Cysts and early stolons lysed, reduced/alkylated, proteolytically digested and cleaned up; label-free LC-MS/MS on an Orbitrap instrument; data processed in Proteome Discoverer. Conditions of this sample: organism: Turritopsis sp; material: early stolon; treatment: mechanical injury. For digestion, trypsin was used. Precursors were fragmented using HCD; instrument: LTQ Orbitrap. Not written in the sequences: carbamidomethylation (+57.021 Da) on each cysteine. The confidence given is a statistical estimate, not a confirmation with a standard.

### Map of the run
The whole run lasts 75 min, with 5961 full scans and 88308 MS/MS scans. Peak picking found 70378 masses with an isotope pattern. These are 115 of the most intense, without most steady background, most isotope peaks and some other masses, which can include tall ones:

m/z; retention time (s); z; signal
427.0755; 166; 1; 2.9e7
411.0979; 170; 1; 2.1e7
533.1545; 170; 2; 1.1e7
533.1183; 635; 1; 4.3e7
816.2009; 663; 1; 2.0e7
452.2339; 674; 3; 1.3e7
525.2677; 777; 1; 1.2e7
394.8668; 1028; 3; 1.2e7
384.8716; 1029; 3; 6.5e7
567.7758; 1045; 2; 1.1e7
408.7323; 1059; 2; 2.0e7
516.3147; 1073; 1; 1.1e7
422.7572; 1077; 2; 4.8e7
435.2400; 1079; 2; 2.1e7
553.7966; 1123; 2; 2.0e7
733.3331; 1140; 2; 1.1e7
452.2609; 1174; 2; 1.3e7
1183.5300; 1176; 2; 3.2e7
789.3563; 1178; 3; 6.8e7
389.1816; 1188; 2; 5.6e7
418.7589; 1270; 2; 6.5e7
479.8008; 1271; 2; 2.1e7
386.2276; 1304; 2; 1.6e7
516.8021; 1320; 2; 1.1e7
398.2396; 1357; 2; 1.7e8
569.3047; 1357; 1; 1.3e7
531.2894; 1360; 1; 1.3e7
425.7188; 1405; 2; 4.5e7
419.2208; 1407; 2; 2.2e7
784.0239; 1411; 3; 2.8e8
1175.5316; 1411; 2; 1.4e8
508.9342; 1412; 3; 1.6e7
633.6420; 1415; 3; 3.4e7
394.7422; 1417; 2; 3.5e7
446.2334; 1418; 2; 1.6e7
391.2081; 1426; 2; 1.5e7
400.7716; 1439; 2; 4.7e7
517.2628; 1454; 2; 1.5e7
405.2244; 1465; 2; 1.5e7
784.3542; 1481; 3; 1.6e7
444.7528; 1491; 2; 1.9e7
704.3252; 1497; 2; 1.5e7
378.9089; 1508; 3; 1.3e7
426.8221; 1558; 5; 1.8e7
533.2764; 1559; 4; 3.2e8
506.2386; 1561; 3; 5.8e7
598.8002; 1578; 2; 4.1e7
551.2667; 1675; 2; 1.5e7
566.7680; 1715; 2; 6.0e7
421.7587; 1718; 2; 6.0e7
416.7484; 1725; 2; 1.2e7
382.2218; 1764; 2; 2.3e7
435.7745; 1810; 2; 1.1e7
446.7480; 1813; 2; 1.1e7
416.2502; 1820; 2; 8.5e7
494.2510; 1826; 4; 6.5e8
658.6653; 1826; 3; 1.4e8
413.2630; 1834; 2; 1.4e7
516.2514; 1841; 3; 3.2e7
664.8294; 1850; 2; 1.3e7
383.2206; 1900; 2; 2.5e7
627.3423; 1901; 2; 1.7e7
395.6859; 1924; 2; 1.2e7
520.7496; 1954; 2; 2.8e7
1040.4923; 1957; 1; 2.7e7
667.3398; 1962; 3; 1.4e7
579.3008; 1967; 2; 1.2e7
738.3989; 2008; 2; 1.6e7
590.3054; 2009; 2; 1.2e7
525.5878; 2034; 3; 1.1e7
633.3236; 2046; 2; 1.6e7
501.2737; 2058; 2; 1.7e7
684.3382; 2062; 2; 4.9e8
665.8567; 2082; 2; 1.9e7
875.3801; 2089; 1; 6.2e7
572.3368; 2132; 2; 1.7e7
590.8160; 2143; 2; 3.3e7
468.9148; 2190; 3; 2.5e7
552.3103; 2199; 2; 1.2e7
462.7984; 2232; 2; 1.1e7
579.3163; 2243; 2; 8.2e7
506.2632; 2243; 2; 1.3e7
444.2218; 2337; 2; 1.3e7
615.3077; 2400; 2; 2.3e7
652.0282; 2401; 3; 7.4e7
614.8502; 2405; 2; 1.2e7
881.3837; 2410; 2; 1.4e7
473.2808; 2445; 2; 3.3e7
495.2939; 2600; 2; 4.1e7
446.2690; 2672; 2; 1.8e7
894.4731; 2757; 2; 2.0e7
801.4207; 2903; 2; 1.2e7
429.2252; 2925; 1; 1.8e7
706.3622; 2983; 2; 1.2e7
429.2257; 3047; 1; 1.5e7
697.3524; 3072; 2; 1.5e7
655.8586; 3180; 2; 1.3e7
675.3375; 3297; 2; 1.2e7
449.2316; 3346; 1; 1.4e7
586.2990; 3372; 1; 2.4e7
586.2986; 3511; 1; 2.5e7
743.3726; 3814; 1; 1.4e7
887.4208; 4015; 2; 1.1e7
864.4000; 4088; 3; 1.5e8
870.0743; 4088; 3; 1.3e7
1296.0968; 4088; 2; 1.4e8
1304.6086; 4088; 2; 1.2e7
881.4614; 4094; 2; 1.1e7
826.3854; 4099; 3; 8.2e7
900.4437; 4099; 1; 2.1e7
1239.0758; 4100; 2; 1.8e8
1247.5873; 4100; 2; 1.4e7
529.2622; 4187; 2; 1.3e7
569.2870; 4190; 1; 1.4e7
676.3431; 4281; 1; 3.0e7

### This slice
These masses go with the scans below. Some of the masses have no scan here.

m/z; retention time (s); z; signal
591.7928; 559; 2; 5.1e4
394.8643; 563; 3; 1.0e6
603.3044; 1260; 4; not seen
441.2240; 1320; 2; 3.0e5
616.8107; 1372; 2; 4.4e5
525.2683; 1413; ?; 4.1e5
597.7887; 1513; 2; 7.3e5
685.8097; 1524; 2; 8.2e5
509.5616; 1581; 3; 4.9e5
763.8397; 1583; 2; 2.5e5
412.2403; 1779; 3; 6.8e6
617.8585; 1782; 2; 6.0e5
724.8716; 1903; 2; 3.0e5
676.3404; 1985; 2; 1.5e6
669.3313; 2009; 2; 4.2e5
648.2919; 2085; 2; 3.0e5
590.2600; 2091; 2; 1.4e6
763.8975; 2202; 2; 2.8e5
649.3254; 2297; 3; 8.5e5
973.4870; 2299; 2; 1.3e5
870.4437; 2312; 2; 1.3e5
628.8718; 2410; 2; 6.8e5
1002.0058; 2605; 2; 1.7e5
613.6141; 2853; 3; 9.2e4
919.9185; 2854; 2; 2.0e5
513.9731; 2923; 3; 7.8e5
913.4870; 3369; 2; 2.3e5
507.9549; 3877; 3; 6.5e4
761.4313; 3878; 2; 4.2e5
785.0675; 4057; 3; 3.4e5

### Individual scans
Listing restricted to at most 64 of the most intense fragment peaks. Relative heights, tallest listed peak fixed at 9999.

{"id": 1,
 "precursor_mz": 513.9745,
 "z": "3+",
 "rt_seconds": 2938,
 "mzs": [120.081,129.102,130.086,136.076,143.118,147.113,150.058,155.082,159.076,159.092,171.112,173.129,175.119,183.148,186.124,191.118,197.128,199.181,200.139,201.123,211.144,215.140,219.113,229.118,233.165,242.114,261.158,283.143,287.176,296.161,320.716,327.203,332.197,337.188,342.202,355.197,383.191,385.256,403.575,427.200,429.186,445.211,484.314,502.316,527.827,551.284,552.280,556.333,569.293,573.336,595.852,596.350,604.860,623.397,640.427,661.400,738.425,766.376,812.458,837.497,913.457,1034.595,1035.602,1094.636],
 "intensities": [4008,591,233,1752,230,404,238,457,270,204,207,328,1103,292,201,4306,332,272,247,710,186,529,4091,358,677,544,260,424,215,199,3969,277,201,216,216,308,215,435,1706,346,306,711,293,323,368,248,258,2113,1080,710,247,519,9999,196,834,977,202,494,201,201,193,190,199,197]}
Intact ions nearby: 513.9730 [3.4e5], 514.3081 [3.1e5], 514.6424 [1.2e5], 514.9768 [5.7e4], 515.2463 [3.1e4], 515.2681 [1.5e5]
Peak assignments: 120.081 [F immonium]; 155.082 [int. PG]; 173.129 [int. SL-CO]; 175.119 [y1]; 183.148 [int. LP-CO]; 191.118 [a2]; 201.123 [int. SL]; 211.144 [int. LP]; 219.113 [b2]; 233.165 [int. FL-CO]; 242.114 [int. PGS]; 261.158 [int. FL]; 320.716 [y5++]; 332.197 [b3]; 355.197 [int. LPGS]; 385.256 [y3]; 403.575 [y11+++]; 527.827 [y9++]; 556.333 [y10++]; 569.293 [int. PGSLVD]; 595.852 [y11-H2O++]; 596.350 [y11-NH3++]; 604.860 [y11++]; 623.397 [y5-NH3]; 640.427 [y5]; 661.400 [y12++]; 738.425 [y6-NH3]; 837.497 [y7-NH3]; 1094.636 [y10-NH3]
Candidate: AFLPGSLVDVRPIR
Chance of being right: 99%

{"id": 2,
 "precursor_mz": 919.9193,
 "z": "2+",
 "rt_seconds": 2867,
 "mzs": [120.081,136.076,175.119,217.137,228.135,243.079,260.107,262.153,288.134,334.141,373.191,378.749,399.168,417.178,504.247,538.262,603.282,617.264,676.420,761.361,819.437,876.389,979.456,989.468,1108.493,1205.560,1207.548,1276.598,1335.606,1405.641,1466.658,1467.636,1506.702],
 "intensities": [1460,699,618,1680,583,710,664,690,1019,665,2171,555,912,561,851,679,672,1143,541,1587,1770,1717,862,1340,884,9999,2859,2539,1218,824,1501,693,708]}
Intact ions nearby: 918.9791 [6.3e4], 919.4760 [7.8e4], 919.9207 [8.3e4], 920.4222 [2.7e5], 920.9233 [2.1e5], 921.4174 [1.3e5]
Peak assignments: 175.119 [y1]; 217.137 [a2]; 373.191 [b3]; 504.247 [y5]; 761.361 [y8]; 876.389 [y9]; 989.468 [y10]; 1207.548 [y12]; 1335.606 [y13]; 1466.658 [y14]
Candidate: MIQMQSMLDAADNSGAR
Chance of being right: 98%

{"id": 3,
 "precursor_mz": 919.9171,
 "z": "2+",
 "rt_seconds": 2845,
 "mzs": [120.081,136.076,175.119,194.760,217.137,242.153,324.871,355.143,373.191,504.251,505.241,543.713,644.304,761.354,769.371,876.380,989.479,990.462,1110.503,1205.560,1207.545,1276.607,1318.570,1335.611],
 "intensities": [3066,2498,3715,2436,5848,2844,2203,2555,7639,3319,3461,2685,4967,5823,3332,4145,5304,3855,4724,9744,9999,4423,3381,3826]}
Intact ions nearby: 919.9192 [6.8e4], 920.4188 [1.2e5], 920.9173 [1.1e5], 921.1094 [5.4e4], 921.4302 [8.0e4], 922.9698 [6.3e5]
Same precursor as scan 2 and at about the same time. Shared peaks include scan 2's b3, y1, y5, y8, y9, y10, y12 and y13.
Peak assignments: 175.119 [y1]; 217.137 [a2]; 373.191 [b3]; 504.251 [y5]; 761.354 [y8]; 876.380 [y9]; 989.479 [y10]; 1207.545 [y12]; 1318.570 [b12-NH3]; 1335.611 [y13]
Candidate: MIQMQSMLDAADNSGAR
Chance of being right: 99%

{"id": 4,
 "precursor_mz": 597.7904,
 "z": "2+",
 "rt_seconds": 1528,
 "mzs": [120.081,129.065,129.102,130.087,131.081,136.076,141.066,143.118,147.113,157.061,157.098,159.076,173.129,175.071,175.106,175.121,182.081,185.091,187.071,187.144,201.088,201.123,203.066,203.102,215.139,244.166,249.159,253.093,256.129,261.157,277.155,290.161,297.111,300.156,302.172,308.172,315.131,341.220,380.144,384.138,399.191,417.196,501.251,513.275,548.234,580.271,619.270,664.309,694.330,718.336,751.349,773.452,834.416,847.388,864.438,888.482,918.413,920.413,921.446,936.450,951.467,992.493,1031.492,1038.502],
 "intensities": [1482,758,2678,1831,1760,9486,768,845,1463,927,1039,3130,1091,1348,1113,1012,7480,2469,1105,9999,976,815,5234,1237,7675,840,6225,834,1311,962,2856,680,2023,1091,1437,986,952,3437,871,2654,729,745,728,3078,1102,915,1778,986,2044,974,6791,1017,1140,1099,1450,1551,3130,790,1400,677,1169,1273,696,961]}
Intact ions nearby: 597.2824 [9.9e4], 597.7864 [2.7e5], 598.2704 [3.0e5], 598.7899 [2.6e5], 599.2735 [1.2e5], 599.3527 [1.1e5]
Peak assignments: 129.102 [y1-H2O]; 130.087 [y1-NH3]; 136.076 [Y immonium]; 147.113 [y1]; 175.106 [a2]; 185.091 [b2-H2O]; 203.102 [b2]; 244.166 [y2]; 256.129 [b3-H2O]; 341.220 [y3]; 501.251 [y4]; 513.275 [b6-H2O]; 664.309 [y5]; 694.330 [b7]; 834.416 [y7]; 921.446 [y8]; 992.493 [y9]
Candidate: TTASGIYCPPK
Chance of being right: 90%

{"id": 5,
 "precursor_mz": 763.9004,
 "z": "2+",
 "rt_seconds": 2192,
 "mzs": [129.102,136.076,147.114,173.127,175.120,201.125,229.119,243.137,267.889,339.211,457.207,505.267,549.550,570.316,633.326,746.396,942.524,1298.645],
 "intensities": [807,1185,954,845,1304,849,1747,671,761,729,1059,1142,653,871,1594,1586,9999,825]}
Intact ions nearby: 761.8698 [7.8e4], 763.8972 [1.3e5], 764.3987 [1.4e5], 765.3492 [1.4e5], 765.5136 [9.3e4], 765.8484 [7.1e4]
Peak assignments: 175.120 [y1]; 201.125 [a2]; 229.119 [b2]; 457.207 [b4]; 633.326 [y5]; 746.396 [y6]; 942.524 [y8]; 1298.645 [y11]
Candidate: VENNQPVIEDITR
Chance of being right: 99%

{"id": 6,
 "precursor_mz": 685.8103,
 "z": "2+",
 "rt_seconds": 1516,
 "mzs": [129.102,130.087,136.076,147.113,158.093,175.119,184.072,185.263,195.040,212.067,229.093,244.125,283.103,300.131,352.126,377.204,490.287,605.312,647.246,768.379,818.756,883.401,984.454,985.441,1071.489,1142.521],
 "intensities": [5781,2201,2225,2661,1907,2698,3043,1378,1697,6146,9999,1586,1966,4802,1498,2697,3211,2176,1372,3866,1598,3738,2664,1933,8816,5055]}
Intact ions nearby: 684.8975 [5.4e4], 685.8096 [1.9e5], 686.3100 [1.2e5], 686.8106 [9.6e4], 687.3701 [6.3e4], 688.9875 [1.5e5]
Peak assignments: 129.102 [y1-H2O]; 130.087 [y1-NH3]; 136.076 [Y immonium]; 147.113 [y1]; 212.067 [b2-NH3]; 229.093 [b2]; 283.103 [b3-NH3]; 300.131 [b3]; 377.204 [y3]; 490.287 [y4]; 605.312 [y5]; 768.379 [y6]; 883.401 [y7]; 984.454 [y8]; 1071.489 [y9]; 1142.521 [y10]
Candidate: NNASTDYDLTEK
Chance of being right: 99%

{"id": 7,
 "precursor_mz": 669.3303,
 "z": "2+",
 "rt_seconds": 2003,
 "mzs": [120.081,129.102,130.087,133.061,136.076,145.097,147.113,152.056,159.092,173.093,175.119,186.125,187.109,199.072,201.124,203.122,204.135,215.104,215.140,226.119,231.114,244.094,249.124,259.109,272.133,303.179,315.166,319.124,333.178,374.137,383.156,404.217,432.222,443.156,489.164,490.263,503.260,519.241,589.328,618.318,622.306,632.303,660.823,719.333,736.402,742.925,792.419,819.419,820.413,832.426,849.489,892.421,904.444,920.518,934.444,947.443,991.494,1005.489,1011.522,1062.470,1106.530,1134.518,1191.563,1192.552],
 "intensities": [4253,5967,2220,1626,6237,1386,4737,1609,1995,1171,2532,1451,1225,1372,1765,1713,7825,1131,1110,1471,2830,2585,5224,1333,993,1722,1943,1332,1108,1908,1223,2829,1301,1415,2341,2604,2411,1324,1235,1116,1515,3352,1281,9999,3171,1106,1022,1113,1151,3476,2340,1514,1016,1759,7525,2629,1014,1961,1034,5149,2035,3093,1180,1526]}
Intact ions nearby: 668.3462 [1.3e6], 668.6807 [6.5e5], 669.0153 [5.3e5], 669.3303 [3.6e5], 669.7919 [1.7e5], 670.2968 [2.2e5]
Peak assignments: 129.102 [y1-H2O]; 130.087 [y1-NH3]; 136.076 [Y immonium]; 147.113 [y1]; 159.092 [W immonium]; 186.125 [y2-H2O]; 187.109 [y2-NH3]; 204.135 [y2]; 272.133 [b2]; 315.166 [y3-H2O]; 333.178 [y3]; 404.217 [y4]; 519.241 [y5]; 618.318 [y6]; 660.823 [p-NH3++]; 819.419 [b6]; 934.444 [b7]; 1005.489 [b8]; 1106.530 [a9]; 1134.518 [b9]; 1191.563 [b10]
Candidate: RDWYVVDAEGK
Chance of being right: 99%

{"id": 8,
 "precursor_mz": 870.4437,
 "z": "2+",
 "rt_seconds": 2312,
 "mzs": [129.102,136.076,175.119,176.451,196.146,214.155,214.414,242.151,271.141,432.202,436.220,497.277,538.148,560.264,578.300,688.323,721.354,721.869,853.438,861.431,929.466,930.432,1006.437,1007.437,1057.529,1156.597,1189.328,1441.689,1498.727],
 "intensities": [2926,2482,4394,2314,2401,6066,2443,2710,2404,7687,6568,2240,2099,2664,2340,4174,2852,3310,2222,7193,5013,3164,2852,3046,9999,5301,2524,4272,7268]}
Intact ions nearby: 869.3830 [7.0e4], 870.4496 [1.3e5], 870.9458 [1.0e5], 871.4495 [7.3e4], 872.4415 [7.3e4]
Peak assignments: 175.119 [y1]; 214.155 [a2]; 242.151 [b2]; 432.202 [y3]; 436.220 [b5-NH3]; 560.264 [y4]; 688.323 [y5]; 721.354 [y12++]; 861.431 [p-H2O++]; 929.466 [y7]; 1057.529 [y8]; 1156.597 [y9]; 1441.689 [y12]; 1498.727 [y13]
Candidate: QIGPGMVQQIQQPCR
Chance of being right: 99%

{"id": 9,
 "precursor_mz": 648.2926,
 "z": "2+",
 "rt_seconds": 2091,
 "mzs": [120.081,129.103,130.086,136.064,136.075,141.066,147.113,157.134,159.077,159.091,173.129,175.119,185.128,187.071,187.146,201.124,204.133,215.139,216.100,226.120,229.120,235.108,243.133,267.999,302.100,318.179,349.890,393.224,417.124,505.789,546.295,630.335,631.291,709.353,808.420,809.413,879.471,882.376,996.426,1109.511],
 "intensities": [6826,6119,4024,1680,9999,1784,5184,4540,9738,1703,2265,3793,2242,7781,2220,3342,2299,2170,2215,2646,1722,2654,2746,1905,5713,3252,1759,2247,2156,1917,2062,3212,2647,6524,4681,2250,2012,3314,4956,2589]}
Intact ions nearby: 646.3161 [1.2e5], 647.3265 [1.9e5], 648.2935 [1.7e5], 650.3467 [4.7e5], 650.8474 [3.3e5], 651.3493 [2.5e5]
Peak assignments: 129.103 [y1-H2O]; 130.086 [y1-NH3]; 136.075 [Y immonium]; 147.113 [y1]; 159.077 [a2]; 187.071 [b2]; 201.124 [int. DL-CO]; 204.133 [y2]; 229.120 [int. DL]; 302.100 [b3]; 318.179 [y3]; 417.124 [b4]; 546.295 [y5]; 709.353 [y6]; 808.420 [y7]; 879.471 [y8]; 1109.511 [y10]
Candidate: DADDAVYDLNGK
Chance of being right: 99%

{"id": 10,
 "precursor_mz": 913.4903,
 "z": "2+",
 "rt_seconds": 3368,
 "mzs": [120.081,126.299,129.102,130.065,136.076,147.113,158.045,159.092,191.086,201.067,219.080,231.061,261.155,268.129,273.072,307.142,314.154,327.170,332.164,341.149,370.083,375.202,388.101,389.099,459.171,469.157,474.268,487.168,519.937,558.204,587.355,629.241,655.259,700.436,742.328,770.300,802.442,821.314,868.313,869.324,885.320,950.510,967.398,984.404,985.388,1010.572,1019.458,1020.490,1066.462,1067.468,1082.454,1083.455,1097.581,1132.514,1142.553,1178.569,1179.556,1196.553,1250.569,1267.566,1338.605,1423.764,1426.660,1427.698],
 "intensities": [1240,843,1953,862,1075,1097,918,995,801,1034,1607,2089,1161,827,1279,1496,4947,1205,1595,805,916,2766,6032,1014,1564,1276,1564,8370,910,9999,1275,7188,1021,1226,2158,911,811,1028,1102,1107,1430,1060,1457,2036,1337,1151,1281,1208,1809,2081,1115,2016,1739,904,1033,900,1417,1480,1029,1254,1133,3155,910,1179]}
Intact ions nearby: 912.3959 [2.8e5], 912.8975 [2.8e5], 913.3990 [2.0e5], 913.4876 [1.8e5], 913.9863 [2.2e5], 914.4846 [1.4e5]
Peak assignments: 120.081 [F immonium]; 129.102 [y1-H2O]; 136.076 [Y immonium]; 147.113 [y1]; 191.086 [a2]; 201.067 [b2-H2O]; 219.080 [b2]; 261.155 [y2]; 314.154 [b3-H2O]; 332.164 [b3]; 375.202 [y3]; 474.268 [y4]; 587.355 [y5]; 700.436 [y6]; 1010.572 [y8]; 1097.581 [y9]; 1423.764 [y12]
Candidate: MSLAPTQSFYLIVNNK
Chance of being right: 99%

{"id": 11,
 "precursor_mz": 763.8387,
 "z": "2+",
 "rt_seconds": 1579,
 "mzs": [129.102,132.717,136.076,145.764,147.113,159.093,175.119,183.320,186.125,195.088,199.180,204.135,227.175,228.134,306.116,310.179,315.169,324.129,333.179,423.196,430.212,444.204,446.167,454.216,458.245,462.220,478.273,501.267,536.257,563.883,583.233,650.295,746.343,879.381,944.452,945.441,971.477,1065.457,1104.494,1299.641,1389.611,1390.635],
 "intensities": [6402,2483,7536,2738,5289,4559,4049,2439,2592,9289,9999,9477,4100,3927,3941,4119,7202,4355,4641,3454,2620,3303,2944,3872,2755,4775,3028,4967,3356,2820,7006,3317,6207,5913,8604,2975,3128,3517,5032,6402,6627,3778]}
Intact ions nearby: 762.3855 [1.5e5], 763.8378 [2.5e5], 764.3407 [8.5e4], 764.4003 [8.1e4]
Peak assignments: 129.102 [y1-H2O]; 147.113 [y1]; 159.093 [W immonium]; 186.125 [y2-H2O]; 195.088 [b2]; 204.135 [y2]; 306.116 [b3-H2O]; 315.169 [y3-H2O]; 324.129 [b3]; 333.179 [y3]; 423.196 [b4]; 444.204 [y4-H2O]; 462.220 [y4]; 583.233 [b5]; 879.381 [b8]; 944.452 [y8]; 1065.457 [b9]; 1104.494 [y9]; 1389.611 [y12]
Candidate: HGEVCPAQWEEGK
Chance of being right: 99%

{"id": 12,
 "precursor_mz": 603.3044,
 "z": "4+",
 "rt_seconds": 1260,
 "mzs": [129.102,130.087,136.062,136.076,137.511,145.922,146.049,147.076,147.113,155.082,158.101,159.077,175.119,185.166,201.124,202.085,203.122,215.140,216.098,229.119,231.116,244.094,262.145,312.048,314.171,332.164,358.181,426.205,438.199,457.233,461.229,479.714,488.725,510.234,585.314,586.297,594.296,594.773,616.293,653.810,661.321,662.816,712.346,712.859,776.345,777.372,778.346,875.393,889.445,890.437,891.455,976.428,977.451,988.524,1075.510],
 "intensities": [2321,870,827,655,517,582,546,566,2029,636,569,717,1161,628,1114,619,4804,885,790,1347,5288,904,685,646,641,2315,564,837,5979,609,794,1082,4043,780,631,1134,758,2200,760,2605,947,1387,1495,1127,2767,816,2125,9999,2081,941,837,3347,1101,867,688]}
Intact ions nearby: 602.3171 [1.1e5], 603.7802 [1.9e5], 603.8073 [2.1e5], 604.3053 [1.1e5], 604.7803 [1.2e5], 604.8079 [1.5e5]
Peak assignments: -
Candidate: no confident match

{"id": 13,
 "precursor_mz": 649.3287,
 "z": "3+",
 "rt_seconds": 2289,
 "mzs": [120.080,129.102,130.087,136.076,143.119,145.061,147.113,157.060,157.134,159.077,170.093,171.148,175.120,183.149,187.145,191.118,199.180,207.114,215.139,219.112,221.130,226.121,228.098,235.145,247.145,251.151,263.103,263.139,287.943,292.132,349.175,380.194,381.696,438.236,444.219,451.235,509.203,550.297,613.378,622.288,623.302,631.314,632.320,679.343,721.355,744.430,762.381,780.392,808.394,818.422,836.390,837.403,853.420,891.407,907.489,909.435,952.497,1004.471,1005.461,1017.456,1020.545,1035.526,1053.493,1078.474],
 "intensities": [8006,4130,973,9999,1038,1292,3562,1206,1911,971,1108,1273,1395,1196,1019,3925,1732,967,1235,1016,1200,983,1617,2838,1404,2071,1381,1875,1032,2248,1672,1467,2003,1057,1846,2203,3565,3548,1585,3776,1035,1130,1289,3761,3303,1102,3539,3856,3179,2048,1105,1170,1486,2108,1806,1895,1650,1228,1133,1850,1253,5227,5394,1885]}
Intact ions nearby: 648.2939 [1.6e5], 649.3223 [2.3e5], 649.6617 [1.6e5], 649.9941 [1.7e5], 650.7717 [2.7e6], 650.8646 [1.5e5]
Peak assignments: 129.102 [y1-H2O]; 130.087 [y1-NH3]; 147.113 [y1]; 226.121 [b4++]; 251.151 [b2]; 349.175 [y3]; 380.194 [b3]; 381.696 [b7-H2O++]; 438.236 [b8-H2O++]; 451.235 [b4]; 509.203 [y4]; 550.297 [b5]; 622.288 [y5]; 679.343 [b6]; 721.355 [y6]; 762.381 [b7-H2O]; 780.392 [b7]; 808.394 [y7]; 909.435 [y8]; 1053.493 [y10]
Candidate: HLEAVETLGSTSVICSDK
Chance of being right: 99%

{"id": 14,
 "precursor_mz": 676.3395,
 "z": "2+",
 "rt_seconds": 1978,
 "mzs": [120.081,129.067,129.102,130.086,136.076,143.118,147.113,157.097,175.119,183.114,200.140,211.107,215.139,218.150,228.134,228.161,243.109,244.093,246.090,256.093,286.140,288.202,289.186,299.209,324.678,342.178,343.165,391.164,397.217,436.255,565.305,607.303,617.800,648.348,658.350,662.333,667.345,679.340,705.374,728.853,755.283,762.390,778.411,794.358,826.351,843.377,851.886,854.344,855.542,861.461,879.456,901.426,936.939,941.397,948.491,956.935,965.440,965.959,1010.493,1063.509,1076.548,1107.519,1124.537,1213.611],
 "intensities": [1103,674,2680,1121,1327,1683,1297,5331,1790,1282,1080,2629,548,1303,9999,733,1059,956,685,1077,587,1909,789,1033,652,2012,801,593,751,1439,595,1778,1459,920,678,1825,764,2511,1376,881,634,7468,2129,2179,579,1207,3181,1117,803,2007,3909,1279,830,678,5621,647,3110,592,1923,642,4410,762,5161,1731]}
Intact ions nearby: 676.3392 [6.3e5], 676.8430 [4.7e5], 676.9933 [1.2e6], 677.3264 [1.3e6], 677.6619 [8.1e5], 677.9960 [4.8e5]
Peak assignments: 129.102 [y1-H2O]; 130.086 [y1-NH3]; 136.076 [Y immonium]; 147.113 [y1]; 200.140 [a2]; 211.107 [b2-NH3]; 218.150 [y2]; 228.134 [b2]; 289.186 [y3]; 342.178 [b3]; 861.461 [y8-H2O]; 879.456 [y8]; 1010.493 [y9]; 1107.519 [y10-NH3]; 1124.537 [y10]
Candidate: INNMIQGYEAAK
Chance of being right: 90%

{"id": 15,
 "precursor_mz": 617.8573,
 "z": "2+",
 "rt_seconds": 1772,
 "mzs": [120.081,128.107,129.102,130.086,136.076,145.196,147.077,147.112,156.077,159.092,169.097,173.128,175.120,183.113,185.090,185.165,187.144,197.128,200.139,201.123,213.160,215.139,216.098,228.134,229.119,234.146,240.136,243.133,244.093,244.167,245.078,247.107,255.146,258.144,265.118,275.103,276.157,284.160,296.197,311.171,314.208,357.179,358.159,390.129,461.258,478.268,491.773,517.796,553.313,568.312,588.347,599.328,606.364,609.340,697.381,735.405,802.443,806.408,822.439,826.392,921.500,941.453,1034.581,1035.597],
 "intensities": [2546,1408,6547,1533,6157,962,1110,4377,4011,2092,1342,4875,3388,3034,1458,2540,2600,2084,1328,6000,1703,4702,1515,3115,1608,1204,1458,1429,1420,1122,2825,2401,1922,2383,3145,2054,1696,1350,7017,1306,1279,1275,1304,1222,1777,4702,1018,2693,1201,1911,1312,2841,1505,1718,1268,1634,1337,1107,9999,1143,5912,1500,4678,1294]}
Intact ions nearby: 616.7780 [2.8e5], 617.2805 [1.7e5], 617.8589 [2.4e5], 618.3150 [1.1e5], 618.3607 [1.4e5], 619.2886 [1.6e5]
Peak assignments: 120.081 [F immonium]; 129.102 [y1-H2O]; 130.086 [y1-NH3]; 147.112 [y1]; 173.128 [a2]; 183.113 [b2-H2O]; 185.165 [int. LV-CO]; 201.123 [b2]; 213.160 [int. LV]; 234.146 [y2]; 240.136 [int. EK-H2O]; 258.144 [int. EK]; 296.197 [b3-H2O]; 314.208 [b3]; 461.258 [y8++]; 478.268 [y4]; 517.796 [y9++]; 588.347 [y5-H2O]; 606.364 [y5]; 609.340 [p-NH3++]; 735.405 [y6]; 822.439 [y7]; 921.500 [y8]; 1034.581 [y9]
Candidate: ISLVSEKPFSK
Chance of being right: 99%

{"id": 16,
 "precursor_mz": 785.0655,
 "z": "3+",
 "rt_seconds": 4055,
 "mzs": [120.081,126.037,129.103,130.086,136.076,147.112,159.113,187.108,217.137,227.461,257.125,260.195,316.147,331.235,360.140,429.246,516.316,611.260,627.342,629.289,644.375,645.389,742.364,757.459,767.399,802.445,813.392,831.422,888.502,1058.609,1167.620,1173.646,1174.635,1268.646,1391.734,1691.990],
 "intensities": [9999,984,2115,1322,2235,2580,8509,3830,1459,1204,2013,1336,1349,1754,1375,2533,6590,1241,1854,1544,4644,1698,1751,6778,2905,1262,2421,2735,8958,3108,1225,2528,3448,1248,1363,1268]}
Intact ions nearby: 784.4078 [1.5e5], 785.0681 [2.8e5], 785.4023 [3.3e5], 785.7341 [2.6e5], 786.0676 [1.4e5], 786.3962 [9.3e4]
Peak assignments: 120.081 [F immonium]; 129.103 [y1-H2O]; 130.086 [y1-NH3]; 147.112 [y1]; 159.113 [a2]; 187.108 [b2]; 257.125 [int. GQA]; 260.195 [y2]; 316.147 [b3]; 331.235 [y3]; 360.140 [int. EET]; 516.316 [y5]; 627.342 [y6-NH3]; 629.289 [b6-H2O]; 644.375 [y6]; 742.364 [b7-H2O]; 757.459 [y7]; 813.392 [b8-H2O]; 831.422 [b8]; 888.502 [y8]; 1058.609 [y10]; 1173.646 [y11]; 1391.734 [y13]
Candidate: SVEETTLAMAFDGIMLQGQALK
Chance of being right: 99%

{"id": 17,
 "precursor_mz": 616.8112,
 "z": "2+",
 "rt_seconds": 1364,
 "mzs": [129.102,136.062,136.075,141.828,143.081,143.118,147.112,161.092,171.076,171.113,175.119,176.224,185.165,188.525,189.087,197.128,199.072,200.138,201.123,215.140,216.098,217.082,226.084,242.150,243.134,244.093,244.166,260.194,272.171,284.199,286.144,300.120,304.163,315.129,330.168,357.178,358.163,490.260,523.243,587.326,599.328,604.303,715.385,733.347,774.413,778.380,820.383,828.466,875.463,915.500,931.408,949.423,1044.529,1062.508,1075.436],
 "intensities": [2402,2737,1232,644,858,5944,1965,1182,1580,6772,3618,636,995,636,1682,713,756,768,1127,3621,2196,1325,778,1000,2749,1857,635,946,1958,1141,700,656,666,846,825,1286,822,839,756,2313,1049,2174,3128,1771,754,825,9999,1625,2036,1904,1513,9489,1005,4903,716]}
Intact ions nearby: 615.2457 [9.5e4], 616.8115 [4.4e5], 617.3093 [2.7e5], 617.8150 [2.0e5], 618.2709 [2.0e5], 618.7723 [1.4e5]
Peak assignments: 143.118 [a2]; 171.113 [b2]; 175.119 [y1]; 199.072 [int. ES-H2O]; 215.140 [int. IE-CO]; 216.098 [int. EN-CO]; 217.082 [int. ES]; 226.084 [int. EN-H2O]; 243.134 [int. IE]; 244.093 [int. EN]; 284.199 [b3]; 304.163 [y2]; 330.168 [int. IES]; 490.260 [y4]; 523.243 [y9-NH3++]; 604.303 [y5]; 733.347 [y6]; 820.383 [y7]; 931.408 [y8-H2O]; 949.423 [y8]; 1062.508 [y9]
Candidate: AVIESENSVER
Chance of being right: 99%
Probably mixed in: STESLQANVQR (2+, m/z 616.82): 189.087 [b2]; 587.326 [y5]; 715.385 [y6]; 828.466 [y7]; 915.500 [y8]

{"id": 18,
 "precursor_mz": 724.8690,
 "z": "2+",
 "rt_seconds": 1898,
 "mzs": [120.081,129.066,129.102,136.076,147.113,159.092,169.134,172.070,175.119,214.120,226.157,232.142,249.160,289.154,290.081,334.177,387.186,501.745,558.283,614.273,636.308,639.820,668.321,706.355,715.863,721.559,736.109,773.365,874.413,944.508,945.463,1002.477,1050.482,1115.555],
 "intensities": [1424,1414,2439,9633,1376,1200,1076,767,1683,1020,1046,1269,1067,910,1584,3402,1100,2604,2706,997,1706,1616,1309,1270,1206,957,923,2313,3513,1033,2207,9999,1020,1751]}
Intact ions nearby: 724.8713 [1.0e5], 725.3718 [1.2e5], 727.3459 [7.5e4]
Peak assignments: 120.081 [F immonium]; 129.066 [int. GA]; 136.076 [Y immonium]; 175.119 [y1]; 232.142 [y2]; 334.177 [b3]; 387.186 [y6++]; 501.745 [y9++]; 558.283 [y10++]; 636.308 [y5]; 639.820 [y11++]; 668.321 [y12++]; 715.863 [p-H2O++]; 773.365 [y6]; 874.413 [y7]; 945.463 [y8]; 1002.477 [y9]; 1115.555 [y10]
Candidate: LGYIGATHEQFGR
Chance of being right: 99%

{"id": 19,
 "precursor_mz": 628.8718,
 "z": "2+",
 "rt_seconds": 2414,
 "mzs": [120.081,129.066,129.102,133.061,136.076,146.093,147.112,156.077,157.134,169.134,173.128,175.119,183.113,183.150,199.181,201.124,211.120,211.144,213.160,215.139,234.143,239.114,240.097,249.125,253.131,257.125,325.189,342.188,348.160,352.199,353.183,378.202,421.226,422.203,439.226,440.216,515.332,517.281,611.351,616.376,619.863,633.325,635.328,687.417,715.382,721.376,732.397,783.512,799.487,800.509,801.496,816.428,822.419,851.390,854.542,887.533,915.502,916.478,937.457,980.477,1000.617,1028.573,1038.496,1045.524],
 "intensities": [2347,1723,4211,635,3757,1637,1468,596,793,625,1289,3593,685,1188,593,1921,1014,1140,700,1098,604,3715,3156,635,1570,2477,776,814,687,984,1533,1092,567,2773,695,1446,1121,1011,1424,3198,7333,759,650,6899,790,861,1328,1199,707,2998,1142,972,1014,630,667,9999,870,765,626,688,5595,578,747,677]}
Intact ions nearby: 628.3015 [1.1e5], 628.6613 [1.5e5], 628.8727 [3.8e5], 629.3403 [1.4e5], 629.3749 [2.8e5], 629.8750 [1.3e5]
Peak assignments: 173.128 [int. IS-CO]; 175.119 [y1]; 183.113 [int. IS-H2O]; 201.124 [int. IS]; 213.160 [int. LV]; 239.114 [b2-H2O]; 240.097 [b2-NH3]; 257.125 [b2]; 352.199 [b3-H2O]; 353.183 [b3-NH3]; 439.226 [b4-H2O]; 440.216 [b4-NH3]; 515.332 [y4]; 616.376 [y5]; 619.863 [p-H2O++]; 687.417 [y6]; 887.533 [y8]; 1000.617 [y9]
Candidate: QQISLATQLVR
Chance of being right: 99%

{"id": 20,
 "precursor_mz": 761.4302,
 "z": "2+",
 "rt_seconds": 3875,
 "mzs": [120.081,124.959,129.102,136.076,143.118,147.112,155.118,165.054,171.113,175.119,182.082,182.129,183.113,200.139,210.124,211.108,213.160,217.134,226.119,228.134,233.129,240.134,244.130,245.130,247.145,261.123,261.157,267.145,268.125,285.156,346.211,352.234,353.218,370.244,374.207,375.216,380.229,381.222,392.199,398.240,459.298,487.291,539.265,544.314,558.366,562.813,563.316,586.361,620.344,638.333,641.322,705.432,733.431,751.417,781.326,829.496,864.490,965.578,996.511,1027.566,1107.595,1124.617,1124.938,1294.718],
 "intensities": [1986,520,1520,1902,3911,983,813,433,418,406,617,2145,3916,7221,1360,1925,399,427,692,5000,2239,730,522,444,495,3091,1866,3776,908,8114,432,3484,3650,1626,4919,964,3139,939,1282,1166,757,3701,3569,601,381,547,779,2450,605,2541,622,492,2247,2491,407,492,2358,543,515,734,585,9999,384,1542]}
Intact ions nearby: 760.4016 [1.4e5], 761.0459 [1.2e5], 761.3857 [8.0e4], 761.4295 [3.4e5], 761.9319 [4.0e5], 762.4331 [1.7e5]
Peak assignments: 120.081 [F immonium]; 129.102 [y1-H2O]; 136.076 [Y immonium]; 143.118 [int. GI-CO]; 147.112 [y1]; 171.113 [int. GI]; 200.139 [a2]; 210.124 [b2-H2O]; 211.108 [b2-NH3]; 213.160 [int. IV]; 228.134 [b2]; 233.129 [int. PY-CO]; 244.130 [y2-NH3]; 247.145 [int. VF]; 261.123 [int. PY]; 261.157 [y2]; 267.145 [b3-H2O]; 285.156 [b3]; 370.244 [a4]; 374.207 [int. IPY]; 380.229 [b4-H2O]; 392.199 [y3]; 398.240 [b4]; 487.291 [int. IPYI]; 539.265 [y4]; 562.813 [y9++]; 586.361 [int. PYIIV]; 638.333 [y5]; 733.431 [int. PYIIVF]; 751.417 [y6]; 965.578 [b9-H2O]; 1027.566 [y8]; 1107.595 [y9-NH3]; 1124.617 [y9]; 1294.718 [y11]
Candidate: QVGIPYIIVFMNK
Chance of being right: 99%

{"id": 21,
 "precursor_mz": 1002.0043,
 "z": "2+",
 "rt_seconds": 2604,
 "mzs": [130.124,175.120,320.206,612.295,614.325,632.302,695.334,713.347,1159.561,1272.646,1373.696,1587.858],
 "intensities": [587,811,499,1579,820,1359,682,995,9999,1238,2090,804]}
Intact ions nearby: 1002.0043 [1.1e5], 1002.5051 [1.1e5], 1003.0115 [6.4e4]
Peak assignments: 175.120 [y1]; 612.295 [b7-H2O]; 632.302 [y6]; 713.347 [b8-H2O]; 1159.561 [y11]; 1272.646 [y12]; 1373.696 [y13]
Candidate: EASGATITIPSETLPGSSER
Chance of being right: 90%

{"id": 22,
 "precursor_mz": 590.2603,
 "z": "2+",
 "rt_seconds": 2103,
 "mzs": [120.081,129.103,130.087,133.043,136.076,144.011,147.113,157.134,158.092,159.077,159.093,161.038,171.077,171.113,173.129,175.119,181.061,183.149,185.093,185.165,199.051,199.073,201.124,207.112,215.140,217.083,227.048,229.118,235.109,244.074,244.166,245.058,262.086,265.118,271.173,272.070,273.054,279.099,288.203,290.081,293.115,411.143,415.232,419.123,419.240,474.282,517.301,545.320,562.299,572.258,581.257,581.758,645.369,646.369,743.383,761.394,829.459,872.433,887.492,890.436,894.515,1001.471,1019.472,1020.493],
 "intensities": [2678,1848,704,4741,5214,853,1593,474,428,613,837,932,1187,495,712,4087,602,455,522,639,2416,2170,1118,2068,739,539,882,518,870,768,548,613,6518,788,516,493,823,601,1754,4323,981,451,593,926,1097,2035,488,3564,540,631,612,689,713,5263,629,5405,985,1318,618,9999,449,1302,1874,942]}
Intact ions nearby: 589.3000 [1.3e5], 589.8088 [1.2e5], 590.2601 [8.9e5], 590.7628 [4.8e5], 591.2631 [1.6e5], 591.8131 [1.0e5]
Peak assignments: 133.043 [a1]; 158.092 [y1-NH3]; 159.093 [W immonium]; 175.119 [y1]; 199.073 [int. DT-H2O]; 217.083 [int. DT]; 262.086 [a2]; 271.173 [y2-NH3]; 272.070 [b2-H2O]; 288.203 [y2]; 290.081 [b2]; 419.123 [b3]; 474.282 [y3]; 545.320 [y4]; 581.257 [p-H2O++]; 581.758 [p-H2O++ M+1]; 646.369 [y5]; 743.383 [y6-H2O]; 761.394 [y6]; 872.433 [y7-H2O]; 890.436 [y7]; 1001.471 [y8-H2O]; 1019.472 [y8]
Candidate: CEEDTAWLR
Chance of being right: 99%

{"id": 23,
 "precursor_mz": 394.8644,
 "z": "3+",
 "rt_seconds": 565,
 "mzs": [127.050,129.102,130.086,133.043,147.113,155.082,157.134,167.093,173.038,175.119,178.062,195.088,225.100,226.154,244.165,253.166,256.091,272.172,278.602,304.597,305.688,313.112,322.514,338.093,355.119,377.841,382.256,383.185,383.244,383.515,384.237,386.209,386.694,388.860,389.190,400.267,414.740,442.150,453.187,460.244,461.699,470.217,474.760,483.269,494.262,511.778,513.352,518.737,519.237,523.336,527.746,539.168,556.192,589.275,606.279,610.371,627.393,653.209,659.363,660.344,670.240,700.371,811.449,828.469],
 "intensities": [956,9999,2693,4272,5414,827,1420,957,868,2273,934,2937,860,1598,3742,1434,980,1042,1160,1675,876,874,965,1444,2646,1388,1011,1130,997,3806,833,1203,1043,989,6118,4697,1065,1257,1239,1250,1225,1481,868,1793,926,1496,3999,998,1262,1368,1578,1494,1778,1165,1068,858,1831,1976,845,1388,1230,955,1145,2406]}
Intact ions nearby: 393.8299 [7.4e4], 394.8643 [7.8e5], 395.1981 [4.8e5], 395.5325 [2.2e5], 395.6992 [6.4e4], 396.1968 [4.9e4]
Peak assignments: 129.102 [y1-H2O]; 130.086 [y1-NH3]; 133.043 [a1]; 147.113 [y1]; 167.093 [int. GH-CO]; 178.062 [b3++]; 195.088 [int. GH]; 225.100 [int. HS]; 226.154 [y2-H2O]; 244.165 [y2]; 278.602 [b5++]; 305.688 [y5-NH3++]; 322.514 [y8+++]; 355.119 [b3]; 382.256 [y3-H2O]; 383.244 [y3-NH3]; 384.237 [int. NLR]; 388.860 [p-H2O+++]; 389.190 [p-NH3+++]; 400.267 [y3]; 414.740 [y7++]; 442.150 [b4]; 453.187 [int. HSNN]; 461.699 [b8-NH3++]; 470.217 [b8++]; 474.760 [y8-NH3++]; 483.269 [y8++]; 511.778 [y9++]; 513.352 [y4]; 518.737 [b9++]; 519.237 [b9++ M+1]; 539.168 [b5-NH3]; 556.192 [b5]; 610.371 [y5-NH3]; 627.393 [y5]; 653.209 [b6-NH3]; 670.240 [b6]; 811.449 [y7-NH3]; 828.469 [y7]
Candidate: CGHSNNLRPK
Chance of being right: 99%

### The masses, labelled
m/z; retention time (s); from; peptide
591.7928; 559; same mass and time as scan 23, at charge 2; CGHSNNLRPK
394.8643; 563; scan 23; CGHSNNLRPK
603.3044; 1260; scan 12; unknown
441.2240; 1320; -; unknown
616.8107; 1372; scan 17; AVIESENSVER
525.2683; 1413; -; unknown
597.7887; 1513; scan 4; TTASGIYCPPK
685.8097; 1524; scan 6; NNASTDYDLTEK
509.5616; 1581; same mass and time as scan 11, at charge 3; HGEVCPAQWEEGK
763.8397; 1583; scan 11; HGEVCPAQWEEGK
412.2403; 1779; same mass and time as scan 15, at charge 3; ISLVSEKPFSK
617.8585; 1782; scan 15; ISLVSEKPFSK
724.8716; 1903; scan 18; LGYIGATHEQFGR
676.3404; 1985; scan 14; INNMIQGYEAAK
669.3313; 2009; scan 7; RDWYVVDAEGK
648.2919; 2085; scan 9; DADDAVYDLNGK
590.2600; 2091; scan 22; CEEDTAWLR
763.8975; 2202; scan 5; VENNQPVIEDITR
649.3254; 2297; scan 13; HLEAVETLGSTSVICSDK
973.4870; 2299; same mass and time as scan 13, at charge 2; HLEAVETLGSTSVICSDK
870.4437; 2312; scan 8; QIGPGMVQQIQQPCR
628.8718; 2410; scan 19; QQISLATQLVR
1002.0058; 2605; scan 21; EASGATITIPSETLPGSSER
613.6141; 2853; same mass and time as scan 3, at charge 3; MIQMQSMLDAADNSGAR
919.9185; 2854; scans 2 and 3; MIQMQSMLDAADNSGAR
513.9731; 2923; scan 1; AFLPGSLVDVRPIR
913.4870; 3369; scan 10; MSLAPTQSFYLIVNNK
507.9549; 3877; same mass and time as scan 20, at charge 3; QVGIPYIIVFMNK
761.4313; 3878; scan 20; QVGIPYIIVFMNK
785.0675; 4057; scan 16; SVEETTLAMAFDGIMLQGQALK